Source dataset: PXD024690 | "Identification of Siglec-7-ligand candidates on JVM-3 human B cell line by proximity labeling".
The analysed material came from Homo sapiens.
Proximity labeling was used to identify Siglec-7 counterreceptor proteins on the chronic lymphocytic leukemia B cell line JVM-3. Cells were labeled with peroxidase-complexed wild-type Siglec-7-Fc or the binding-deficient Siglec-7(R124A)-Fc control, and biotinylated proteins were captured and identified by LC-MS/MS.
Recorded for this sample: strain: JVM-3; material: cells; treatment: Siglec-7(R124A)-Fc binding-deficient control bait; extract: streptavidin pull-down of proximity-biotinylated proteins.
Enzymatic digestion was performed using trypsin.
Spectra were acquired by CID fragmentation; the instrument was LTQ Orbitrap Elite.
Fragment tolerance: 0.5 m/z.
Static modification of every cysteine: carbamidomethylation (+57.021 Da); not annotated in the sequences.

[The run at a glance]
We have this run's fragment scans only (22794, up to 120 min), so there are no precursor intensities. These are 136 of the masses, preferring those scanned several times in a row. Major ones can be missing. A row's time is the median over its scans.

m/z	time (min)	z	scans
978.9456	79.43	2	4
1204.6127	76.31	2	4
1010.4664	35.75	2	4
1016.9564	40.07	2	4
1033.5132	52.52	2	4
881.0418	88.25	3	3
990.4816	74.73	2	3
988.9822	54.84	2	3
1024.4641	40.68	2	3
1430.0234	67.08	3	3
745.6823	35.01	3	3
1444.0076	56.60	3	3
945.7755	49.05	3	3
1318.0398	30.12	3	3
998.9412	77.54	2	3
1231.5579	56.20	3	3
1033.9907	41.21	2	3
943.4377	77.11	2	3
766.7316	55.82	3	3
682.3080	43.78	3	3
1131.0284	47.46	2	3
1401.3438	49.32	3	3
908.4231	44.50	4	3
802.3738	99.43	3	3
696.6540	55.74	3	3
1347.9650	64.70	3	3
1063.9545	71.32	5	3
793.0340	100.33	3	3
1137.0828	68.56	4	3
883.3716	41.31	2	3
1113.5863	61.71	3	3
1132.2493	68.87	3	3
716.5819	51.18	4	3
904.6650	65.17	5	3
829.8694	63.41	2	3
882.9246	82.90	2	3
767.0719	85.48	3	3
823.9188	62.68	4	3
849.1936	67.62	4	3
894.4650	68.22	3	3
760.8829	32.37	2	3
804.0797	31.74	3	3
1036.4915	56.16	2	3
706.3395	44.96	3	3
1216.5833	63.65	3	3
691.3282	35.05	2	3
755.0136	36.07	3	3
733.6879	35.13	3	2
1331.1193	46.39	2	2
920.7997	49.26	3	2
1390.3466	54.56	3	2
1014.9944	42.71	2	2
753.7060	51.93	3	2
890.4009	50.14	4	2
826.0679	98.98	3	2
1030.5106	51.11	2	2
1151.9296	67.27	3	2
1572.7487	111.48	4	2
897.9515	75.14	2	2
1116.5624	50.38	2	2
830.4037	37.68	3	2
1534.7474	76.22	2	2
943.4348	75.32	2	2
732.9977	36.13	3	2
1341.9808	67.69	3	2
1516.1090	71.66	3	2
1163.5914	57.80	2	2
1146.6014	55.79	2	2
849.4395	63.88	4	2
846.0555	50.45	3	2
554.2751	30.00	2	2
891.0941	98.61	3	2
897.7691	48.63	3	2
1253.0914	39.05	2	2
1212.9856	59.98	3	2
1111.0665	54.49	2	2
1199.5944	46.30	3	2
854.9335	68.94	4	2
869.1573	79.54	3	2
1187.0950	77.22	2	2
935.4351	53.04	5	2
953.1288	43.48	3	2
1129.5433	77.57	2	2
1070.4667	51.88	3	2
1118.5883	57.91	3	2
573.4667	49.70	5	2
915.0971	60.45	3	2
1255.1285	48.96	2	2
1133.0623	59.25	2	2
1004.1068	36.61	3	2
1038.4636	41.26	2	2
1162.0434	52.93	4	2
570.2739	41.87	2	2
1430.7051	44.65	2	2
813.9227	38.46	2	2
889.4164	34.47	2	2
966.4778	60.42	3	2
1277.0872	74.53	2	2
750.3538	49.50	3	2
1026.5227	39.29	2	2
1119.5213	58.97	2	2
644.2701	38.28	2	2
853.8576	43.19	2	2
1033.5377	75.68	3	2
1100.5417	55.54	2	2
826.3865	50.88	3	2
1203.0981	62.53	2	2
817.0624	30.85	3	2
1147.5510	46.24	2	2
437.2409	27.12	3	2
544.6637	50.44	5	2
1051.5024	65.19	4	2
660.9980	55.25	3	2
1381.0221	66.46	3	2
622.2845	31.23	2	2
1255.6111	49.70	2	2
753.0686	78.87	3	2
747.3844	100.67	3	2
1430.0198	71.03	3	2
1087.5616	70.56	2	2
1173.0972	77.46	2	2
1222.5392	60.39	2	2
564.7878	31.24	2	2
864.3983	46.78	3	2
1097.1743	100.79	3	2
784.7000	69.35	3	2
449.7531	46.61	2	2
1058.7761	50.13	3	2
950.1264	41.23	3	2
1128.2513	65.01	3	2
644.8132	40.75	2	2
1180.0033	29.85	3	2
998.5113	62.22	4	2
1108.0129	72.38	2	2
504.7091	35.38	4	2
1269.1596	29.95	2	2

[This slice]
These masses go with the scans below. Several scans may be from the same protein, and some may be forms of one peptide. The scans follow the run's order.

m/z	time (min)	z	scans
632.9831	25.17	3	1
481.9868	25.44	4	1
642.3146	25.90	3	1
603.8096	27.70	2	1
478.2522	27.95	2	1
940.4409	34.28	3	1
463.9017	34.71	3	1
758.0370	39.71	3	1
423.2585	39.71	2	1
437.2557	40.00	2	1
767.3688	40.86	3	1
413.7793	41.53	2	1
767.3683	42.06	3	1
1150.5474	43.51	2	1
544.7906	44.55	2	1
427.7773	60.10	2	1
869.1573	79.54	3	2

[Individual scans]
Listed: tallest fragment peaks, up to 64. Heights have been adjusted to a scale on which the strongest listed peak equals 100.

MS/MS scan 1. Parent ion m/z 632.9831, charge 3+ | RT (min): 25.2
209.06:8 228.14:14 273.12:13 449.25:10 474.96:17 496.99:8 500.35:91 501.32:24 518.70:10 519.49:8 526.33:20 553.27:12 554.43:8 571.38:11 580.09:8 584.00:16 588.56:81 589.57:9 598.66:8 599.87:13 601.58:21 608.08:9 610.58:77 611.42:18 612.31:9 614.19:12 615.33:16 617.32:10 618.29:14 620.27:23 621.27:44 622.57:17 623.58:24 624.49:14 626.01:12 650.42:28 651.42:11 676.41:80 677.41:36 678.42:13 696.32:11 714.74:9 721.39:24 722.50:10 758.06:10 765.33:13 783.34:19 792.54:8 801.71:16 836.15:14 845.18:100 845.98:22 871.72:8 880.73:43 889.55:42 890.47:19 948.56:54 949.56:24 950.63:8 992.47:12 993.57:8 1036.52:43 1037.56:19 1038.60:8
Ranked matches:
1) HASSSPESPKPAPAPGSHR	99%
Matched peaks:
721.39  y7
792.54  y8
889.55  y9
601.58  y12++
714.74  y14++
758.06  y15++
801.71  y16++
845.18  y17++
880.73  y18++
209.06  b2
696.32  b7
783.34  b8
588.56  b12++
765.33  b8-H2O
580.09  b12-H2O++
500.35  b16+++ or y10-H2O++
553.27  y5 or b11++
722.50  y7 isotope
890.47  y9 isotope

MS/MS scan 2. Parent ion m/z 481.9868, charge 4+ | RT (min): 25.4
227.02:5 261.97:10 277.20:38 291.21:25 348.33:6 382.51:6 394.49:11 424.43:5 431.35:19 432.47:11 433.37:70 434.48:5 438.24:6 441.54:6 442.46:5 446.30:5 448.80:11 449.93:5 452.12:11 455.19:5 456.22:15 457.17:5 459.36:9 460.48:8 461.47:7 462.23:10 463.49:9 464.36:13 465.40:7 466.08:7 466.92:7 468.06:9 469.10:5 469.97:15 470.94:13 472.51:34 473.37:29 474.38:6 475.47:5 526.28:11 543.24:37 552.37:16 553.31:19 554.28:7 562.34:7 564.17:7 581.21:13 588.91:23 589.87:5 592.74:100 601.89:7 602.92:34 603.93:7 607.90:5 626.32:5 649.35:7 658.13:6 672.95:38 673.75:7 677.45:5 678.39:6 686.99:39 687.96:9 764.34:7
Ranked matches: no peptide assigned

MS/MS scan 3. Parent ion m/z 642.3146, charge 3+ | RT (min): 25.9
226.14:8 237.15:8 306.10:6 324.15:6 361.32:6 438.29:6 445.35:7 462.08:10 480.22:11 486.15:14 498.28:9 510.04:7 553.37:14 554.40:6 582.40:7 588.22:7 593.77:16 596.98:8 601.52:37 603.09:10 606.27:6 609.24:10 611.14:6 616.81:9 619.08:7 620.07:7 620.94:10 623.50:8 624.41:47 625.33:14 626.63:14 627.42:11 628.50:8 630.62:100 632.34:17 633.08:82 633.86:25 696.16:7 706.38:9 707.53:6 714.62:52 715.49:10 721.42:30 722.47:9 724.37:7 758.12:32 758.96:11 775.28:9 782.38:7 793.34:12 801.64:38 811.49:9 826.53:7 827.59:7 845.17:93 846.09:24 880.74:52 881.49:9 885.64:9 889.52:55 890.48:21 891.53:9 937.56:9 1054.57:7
Against scan 1, the neutral mass is about 27.99 Da heavier. Shared peaks include that scan's y7, y9, y12++, y14++, y15++, y16++, y17++ and y18++. Moved by the same mass: scan 1's b2 to 237.15, b7 to 724.37, b8 to 811.49.
Ranked matches:
1) [+27.9949]-HASSSPESPKPAPAPGSHR	75%
2) other	25%
Matched peaks:
553.37  y5
624.41  y6
721.42  y7
361.32  y7++
889.52  y9
445.35  y9++
601.52  y12++
714.62  y14++
758.12  y15++
801.64  y16++
845.17  y17++
880.74  y18++
237.15  b2
324.15  b3
498.28  b5
724.37  b7
811.49  b8
603.09  b12++
438.29  y4-H2O
606.27  y6-H2O
306.10  b3-H2O
480.22  b5-H2O
706.38  b7-H2O
793.34  b8-H2O
554.40  y5 isotope
625.33  y6 isotope
722.47  y7 isotope
890.48  y9 isotope

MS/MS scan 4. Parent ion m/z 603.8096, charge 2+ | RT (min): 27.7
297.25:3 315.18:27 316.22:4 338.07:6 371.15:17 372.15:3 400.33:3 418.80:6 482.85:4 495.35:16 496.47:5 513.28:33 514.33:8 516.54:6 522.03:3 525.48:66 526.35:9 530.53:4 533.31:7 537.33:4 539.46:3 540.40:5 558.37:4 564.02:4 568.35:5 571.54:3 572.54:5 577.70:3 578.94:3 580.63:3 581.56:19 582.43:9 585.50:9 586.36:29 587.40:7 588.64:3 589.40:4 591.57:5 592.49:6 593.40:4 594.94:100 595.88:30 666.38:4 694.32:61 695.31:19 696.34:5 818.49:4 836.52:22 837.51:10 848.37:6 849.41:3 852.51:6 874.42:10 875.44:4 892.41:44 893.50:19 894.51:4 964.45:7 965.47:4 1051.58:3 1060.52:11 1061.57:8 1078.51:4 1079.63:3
Ranked matches:
1) [+27.9949]-EGRPPEPTPAK	80%
2) other	20%
Matched peaks:
315.18  y3
513.28  y5
836.52  y8
525.48  y10++
371.15  b3
694.32  b6
892.41  b8
1060.52  b10
297.25  y3-H2O
818.49  y8-H2O
874.42  b8-H2O
495.35  b9++ or y5-H2O
594.94  parent-H2O++
372.15  b3 isotope
514.33  y5 isotope
695.31  b6 isotope
837.51  y8 isotope
893.50  b8 isotope
1061.57  b10 isotope

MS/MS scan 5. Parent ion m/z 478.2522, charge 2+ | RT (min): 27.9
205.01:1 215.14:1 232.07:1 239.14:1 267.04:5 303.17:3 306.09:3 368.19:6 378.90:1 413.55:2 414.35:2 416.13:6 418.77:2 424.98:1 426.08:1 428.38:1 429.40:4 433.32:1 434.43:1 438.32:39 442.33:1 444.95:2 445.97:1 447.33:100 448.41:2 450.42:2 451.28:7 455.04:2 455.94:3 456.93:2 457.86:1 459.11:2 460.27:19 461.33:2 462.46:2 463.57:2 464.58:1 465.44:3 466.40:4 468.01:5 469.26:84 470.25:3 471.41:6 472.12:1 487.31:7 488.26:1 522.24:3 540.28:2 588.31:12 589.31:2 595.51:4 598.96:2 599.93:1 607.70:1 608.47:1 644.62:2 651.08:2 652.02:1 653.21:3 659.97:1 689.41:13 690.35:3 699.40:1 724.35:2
Ranked matches:
1) [+27.9949]-THTTALAGR	80%
2) T[+27.9949]HTTALAGR	5%
Same sequence; the site is what is uncertain.
Matched peaks, taking the likeliest candidate:
303.17  y3
487.31  y5
588.31  y6
689.41  y7
267.04  b2
368.19  b3
540.28  b5
451.28  b4-H2O
522.24  b5-H2O
469.26  parent-H2O++
488.26  y5 isotope
589.31  y6 isotope
690.35  y7 isotope

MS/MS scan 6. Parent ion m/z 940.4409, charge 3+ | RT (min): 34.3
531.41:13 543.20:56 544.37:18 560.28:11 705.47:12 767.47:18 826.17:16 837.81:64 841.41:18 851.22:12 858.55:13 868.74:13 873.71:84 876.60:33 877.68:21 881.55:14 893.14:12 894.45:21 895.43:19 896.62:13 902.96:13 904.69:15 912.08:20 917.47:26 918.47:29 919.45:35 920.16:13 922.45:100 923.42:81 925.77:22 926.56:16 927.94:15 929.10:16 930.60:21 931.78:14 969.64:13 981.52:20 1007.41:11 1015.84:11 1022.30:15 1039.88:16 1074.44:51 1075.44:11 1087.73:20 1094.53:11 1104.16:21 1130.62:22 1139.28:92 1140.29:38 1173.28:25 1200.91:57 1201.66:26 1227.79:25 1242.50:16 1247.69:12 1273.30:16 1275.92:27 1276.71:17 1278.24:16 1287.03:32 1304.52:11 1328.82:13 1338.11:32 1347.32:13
Ranked matches:
1) [+27.9949]-RGEGDAPFSEPGTTSTQRPSSPETATK	25%
2) other	75%
Matched peaks:
917.47  y9
981.52  y19++
1139.28  y22++
543.20  b5
1074.44  b10
1087.73  b21++
1200.91  b23++
1287.03  b25++
841.41  b8-NH3
873.71  y17++ or b17++
544.37  b5 isotope
1075.44  b10 isotope

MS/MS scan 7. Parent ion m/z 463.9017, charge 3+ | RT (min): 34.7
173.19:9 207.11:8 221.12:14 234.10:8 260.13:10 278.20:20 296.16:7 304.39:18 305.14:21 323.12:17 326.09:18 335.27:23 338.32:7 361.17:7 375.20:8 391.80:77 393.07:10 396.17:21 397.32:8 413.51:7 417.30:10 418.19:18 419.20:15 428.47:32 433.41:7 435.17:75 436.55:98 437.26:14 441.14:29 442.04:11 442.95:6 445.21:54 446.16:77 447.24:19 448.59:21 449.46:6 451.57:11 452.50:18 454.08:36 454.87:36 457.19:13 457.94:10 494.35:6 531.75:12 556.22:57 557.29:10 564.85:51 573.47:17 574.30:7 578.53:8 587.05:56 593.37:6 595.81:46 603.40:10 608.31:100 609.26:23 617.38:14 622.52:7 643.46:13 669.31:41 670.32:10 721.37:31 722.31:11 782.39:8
Ranked matches:
1) [+27.9949]-RPNPDILDHER	80%
2) other	20%
Matched peaks:
441.14  y3
221.12  y3++
556.22  y4
669.31  y5
335.27  y5++
782.39  y6
391.80  y6++
603.40  y10++
396.17  b3
305.14  b5++
721.37  b6
361.17  b6++
418.19  b7++
608.31  b10++ or b5
457.94  parent-H2O+++
442.04  y3 isotope
557.29  y4 isotope
670.32  y5 isotope
722.31  b6 isotope

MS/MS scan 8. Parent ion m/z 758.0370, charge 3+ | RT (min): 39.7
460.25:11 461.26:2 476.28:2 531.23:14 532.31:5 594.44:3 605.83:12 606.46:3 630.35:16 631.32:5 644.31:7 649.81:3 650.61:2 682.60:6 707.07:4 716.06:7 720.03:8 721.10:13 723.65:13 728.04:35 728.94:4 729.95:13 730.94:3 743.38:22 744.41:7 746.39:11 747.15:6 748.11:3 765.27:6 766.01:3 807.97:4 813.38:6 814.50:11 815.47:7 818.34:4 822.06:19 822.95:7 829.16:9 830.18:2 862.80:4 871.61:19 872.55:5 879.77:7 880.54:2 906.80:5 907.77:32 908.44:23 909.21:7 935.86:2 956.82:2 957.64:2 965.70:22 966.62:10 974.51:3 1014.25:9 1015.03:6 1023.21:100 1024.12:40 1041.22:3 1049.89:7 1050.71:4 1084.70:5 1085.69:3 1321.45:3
Ranked matches:
1) NIDDGTSDRPYSHALVAGIDR	99%
Matched peaks:
460.25  y4
531.23  y5
630.35  y6
743.38  y7
814.50  y8
649.81  y12++
728.04  y13++
829.16  y15++
907.77  y17++
605.83  y17+++
965.70  y18++
1023.21  y19++
818.34  b8
974.51  b9
729.95  b13++
765.27  b14++
822.06  b15++
871.61  b16++
461.26  y4 isotope
532.31  y5 isotope
631.32  y6 isotope
744.41  y7 isotope
815.47  y8 isotope

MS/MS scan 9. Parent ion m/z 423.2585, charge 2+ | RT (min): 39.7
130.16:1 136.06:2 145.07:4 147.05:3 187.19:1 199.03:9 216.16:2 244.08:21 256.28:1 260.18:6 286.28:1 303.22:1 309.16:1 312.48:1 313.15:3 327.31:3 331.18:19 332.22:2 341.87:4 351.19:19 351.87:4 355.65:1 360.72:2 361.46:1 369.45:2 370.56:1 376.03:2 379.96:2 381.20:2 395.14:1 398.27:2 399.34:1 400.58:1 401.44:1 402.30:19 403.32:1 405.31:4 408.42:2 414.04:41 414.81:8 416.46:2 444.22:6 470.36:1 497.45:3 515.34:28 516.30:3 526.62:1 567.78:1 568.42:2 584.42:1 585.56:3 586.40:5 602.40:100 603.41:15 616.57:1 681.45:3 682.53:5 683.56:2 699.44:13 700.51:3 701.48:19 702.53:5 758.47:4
Ranked matches:
1) SGVSLAALK	99%
Matched peaks:
147.05  y1
260.18  y2
402.30  y4
602.40  y6
701.48  y7
351.19  y7++
758.47  y8
145.07  b2
244.08  b3
444.22  b5
586.40  b7
699.44  b8
568.42  b7-H2O
681.45  b8-H2O
331.18  b4 or y3
515.34  y5 or b6
414.04  parent-H2O++
403.32  y4 isotope
603.41  y6 isotope
700.51  b8 isotope
702.53  y7 isotope

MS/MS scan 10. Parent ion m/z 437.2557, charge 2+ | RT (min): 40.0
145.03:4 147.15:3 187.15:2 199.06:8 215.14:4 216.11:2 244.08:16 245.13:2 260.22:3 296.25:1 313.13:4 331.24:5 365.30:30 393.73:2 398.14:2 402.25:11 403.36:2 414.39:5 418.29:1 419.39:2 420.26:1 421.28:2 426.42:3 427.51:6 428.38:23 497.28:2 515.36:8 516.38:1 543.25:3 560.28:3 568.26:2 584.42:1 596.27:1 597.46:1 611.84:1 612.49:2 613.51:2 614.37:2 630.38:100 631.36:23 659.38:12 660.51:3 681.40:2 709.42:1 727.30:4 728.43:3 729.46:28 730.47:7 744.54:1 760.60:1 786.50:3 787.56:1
Compared with scan 9, this peptide measures about 27.99 Da heavier. Recurring here: scan 9's b2, b3, y1, y2 and y4. Moved by the same mass, divided by the ion's charge: scan 9's b7 to 614.37, b8 to 727.30, y6 to 630.38, y7 to 729.46, y7++ to 365.30.
Ranked matches:
1) SGVS[+27.9949]LAALK	90%
Matched peaks:
147.15  y1
260.22  y2
331.24  y3
402.25  y4
515.36  y5
630.38  y6
729.46  y7
365.30  y7++
786.50  y8
393.73  y8++
145.03  b2
244.08  b3
543.25  b6
614.37  b7
727.30  b8
313.13  y3-H2O
612.49  y6-H2O
428.38  parent-H2O++
403.36  y4 isotope
516.38  y5 isotope
631.36  y6 isotope
728.43  b8 isotope
730.47  y7 isotope
787.56  y8 isotope

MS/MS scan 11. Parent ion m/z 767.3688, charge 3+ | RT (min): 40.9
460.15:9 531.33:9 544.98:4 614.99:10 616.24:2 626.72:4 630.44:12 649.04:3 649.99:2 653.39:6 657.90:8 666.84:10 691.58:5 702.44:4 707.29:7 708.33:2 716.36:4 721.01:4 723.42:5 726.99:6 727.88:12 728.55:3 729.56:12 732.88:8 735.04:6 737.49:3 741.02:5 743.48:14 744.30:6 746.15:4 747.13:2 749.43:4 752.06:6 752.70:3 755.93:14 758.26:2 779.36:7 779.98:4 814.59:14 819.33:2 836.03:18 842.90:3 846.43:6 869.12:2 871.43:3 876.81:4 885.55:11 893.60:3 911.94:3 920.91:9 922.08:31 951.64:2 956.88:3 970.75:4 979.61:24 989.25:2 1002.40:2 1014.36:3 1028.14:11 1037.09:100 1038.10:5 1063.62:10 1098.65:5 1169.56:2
Against scan 8, this peptide measures about 28.00 Da heavier. Recurring here: scan 8's y4, y5, y6, y7, y8 and y13++. Moved by the same mass, divided by the ion's charge: that scan's b8 to 846.43, b9 to 1002.40, b15++ to 836.03, b16++ to 885.55, y17++ to 922.08.
Ranked matches:
1) NIDDGTS[+27.9949]DRPYSHALVAGIDR	85%
2) other	15%
Matched peaks:
460.15  y4
531.33  y5
630.44  y6
743.48  y7
814.59  y8
951.64  y9
727.88  y13++
893.60  y16++
922.08  y17++
979.61  y18++
1037.09  y19++
729.56  y20+++
616.24  b6
846.43  b8
1002.40  b9
836.03  b15++
885.55  b16++
920.91  b17++
1063.62  b20++
1028.14  y19-H2O++
744.30  y7 isotope

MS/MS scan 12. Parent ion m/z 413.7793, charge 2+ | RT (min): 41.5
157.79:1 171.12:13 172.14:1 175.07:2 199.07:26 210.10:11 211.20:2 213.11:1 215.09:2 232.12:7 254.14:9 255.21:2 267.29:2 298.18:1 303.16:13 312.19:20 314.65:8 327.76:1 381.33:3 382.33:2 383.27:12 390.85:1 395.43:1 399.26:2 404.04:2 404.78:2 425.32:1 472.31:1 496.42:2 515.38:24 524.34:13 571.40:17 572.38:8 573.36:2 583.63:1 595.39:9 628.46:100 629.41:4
Ranked matches:
1) VVLVLAGR	98%
Matched peaks:
232.12  y2
303.16  y3
515.38  y5
628.46  y6
314.65  y6++
199.07  b2
312.19  b3
524.34  b5
595.39  b6
399.26  y4-NH3
171.12  a2
383.27  a4
404.78  parent-H2O++
629.41  y6 isotope

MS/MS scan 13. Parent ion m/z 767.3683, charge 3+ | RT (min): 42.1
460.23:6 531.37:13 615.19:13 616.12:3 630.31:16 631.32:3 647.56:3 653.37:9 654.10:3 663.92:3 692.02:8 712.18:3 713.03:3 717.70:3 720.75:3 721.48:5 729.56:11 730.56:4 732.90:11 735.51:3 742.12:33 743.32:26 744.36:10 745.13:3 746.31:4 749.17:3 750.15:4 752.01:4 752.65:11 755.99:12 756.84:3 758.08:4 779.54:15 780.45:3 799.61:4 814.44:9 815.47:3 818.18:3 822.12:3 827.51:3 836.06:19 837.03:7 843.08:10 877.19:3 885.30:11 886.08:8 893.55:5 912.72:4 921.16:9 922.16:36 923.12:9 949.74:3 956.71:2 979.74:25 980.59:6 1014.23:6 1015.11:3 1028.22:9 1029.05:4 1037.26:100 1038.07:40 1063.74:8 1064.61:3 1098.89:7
Ranked matches: unknown

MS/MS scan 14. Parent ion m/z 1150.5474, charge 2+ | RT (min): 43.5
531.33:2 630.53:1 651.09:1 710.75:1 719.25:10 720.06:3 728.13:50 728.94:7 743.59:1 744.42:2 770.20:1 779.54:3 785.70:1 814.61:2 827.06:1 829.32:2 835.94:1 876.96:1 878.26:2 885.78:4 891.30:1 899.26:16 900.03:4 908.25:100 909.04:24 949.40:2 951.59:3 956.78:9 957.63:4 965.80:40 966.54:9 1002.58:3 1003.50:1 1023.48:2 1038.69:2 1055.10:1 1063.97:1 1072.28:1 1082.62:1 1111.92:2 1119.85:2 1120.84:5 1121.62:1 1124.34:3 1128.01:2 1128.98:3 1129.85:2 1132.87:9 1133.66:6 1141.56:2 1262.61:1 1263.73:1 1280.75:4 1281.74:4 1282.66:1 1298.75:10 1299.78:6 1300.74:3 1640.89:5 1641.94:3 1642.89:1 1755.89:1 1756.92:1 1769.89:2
Ranked matches: unassigned

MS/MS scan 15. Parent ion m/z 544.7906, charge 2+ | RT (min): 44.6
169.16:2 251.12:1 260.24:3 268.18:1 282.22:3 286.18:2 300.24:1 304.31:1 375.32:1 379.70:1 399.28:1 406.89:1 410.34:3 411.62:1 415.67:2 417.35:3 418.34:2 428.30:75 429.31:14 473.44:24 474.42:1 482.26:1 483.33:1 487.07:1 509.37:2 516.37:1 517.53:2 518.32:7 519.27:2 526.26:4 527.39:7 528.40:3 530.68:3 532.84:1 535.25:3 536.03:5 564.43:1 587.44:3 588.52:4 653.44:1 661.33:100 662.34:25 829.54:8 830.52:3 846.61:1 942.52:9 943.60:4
Ranked matches:
1) [+27.9949]-DVFRDPALK	85%
2) other	15%
Matched peaks:
260.24  y2
428.30  y4
473.44  y8++
661.33  b5
942.52  b8
410.34  y4-H2O
526.26  y5-NH3
518.32  a4
829.54  y7-NH3 or b7
536.03  parent-H2O++
429.31  y4 isotope
662.34  b5 isotope
943.60  b8 isotope

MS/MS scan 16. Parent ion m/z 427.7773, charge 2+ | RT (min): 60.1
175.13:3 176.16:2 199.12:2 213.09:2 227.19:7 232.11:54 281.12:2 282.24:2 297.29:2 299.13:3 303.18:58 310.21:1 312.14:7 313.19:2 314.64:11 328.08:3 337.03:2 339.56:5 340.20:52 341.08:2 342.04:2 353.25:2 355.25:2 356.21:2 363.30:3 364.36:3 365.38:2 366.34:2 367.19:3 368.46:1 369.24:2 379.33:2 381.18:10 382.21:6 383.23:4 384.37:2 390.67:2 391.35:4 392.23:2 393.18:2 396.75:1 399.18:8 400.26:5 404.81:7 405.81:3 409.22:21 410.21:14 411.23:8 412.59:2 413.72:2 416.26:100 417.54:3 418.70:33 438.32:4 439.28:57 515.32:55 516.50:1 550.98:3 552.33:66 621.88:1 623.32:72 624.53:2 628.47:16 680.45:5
Relative to scan 12, this peptide measures about 28.00 Da heavier. Recurring here: scan 12's y2, y3, y5, y6 and y6++. Moved by the same mass: that scan's b2 to 227.19, b3 to 340.20, b5 to 552.33, b6 to 623.32.
Ranked matches:
1) [+27.9949]-VVLVLAGR	90%
Matched peaks:
175.13  y1
232.11  y2
303.18  y3
416.26  y4
515.32  y5
628.47  y6
314.64  y6++
227.19  b2
340.20  b3
439.28  b4
552.33  b5
623.32  b6
680.45  b7
399.18  y4-NH3
312.14  a3
418.70  parent-H2O++
516.50  y5 isotope

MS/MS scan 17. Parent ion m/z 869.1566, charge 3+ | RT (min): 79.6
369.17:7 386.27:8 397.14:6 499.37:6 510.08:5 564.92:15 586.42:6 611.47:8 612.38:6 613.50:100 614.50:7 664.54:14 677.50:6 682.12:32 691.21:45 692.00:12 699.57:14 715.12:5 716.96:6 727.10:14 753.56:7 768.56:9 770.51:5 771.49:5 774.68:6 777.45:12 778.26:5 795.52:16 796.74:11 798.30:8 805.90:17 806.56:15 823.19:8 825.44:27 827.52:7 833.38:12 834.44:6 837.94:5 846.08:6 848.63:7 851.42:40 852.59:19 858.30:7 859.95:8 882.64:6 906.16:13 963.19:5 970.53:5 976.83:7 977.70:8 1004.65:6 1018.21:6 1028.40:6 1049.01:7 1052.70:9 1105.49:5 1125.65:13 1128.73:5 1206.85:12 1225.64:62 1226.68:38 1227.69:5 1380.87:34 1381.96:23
Ranked matches:
1) [+27.9949]-IALALTAISLGTARPPPSMSAAGLAAR	40%
2) other	60%
Matched peaks:
1128.73  y12
564.92  y12++
1225.64  y13
613.50  y13++
727.10  y15++
805.90  y17++
906.16  y19++
699.57  y22+++
397.14  b4
795.52  b8
882.64  b9
1052.70  b11
1380.87  b14
768.56  y16-H2O++
977.70  b10-H2O
682.12  b14-H2O++
827.52  b17-H2O++
1125.65  a12
691.21  b14++ or y14++
777.45  y16++ or b8-H2O
1226.68  y13 isotope
1381.96  b14 isotope

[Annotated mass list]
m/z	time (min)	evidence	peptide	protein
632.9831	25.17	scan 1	HASSSPESPKPAPAPGSHR	SRRM2
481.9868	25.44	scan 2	not assigned	-
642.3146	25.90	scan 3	[+27.9949]-HASSSPESPKPAPAPGSHR (uncertain)	SRRM2, if the peptide is right
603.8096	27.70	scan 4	[+27.9949]-EGRPPEPTPAK (uncertain)	SRRM2, if the peptide is right
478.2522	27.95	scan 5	[+27.9949]-THTTALAGR (site uncertain)	SRRM2
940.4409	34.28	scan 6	[+27.9949]-RGEGDAPFSEPGTTSTQRPSSPETATK (only a guess)	SRRM2, if the peptide is right
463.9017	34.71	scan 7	[+27.9949]-RPNPDILDHER (uncertain)	SRRM2, if the peptide is right
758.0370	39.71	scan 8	NIDDGTSDRPYSHALVAGIDR	RPL27
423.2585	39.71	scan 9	SGVSLAALK	H1-4 (or a close relative)
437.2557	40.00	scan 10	SGVS[+27.9949]LAALK	H1-4 (or a close relative)
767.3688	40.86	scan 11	NIDDGTS[+27.9949]DRPYSHALVAGIDR	RPL27
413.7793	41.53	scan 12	VVLVLAGR	RPL27
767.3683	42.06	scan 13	not assigned	-
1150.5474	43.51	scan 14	not assigned	-
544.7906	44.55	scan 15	[+27.9949]-DVFRDPALK	RPL27
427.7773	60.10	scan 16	[+27.9949]-VVLVLAGR	RPL27
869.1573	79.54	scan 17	[+27.9949]-IALALTAISLGTARPPPSMSAAGLAAR (only a guess)	SRRM2, if the peptide is right

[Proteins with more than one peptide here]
- Scans 1 and 5: 2 peptides of Serine/arginine repetitive matrix protein 2 (SRRM2, Q9UQ35). These scans cover residues 286-294 and 433-451 of its 2752 residues. Scans 3, 4, 6, 7 and 17 may belong here too.
- Scans 8, 11, 12, 15 and 16: 3 peptides of Large ribosomal subunit protein eL27 (RPL27, P61353). These scans cover residues 10-17, 28-48 and 99-107 of its 136 residues.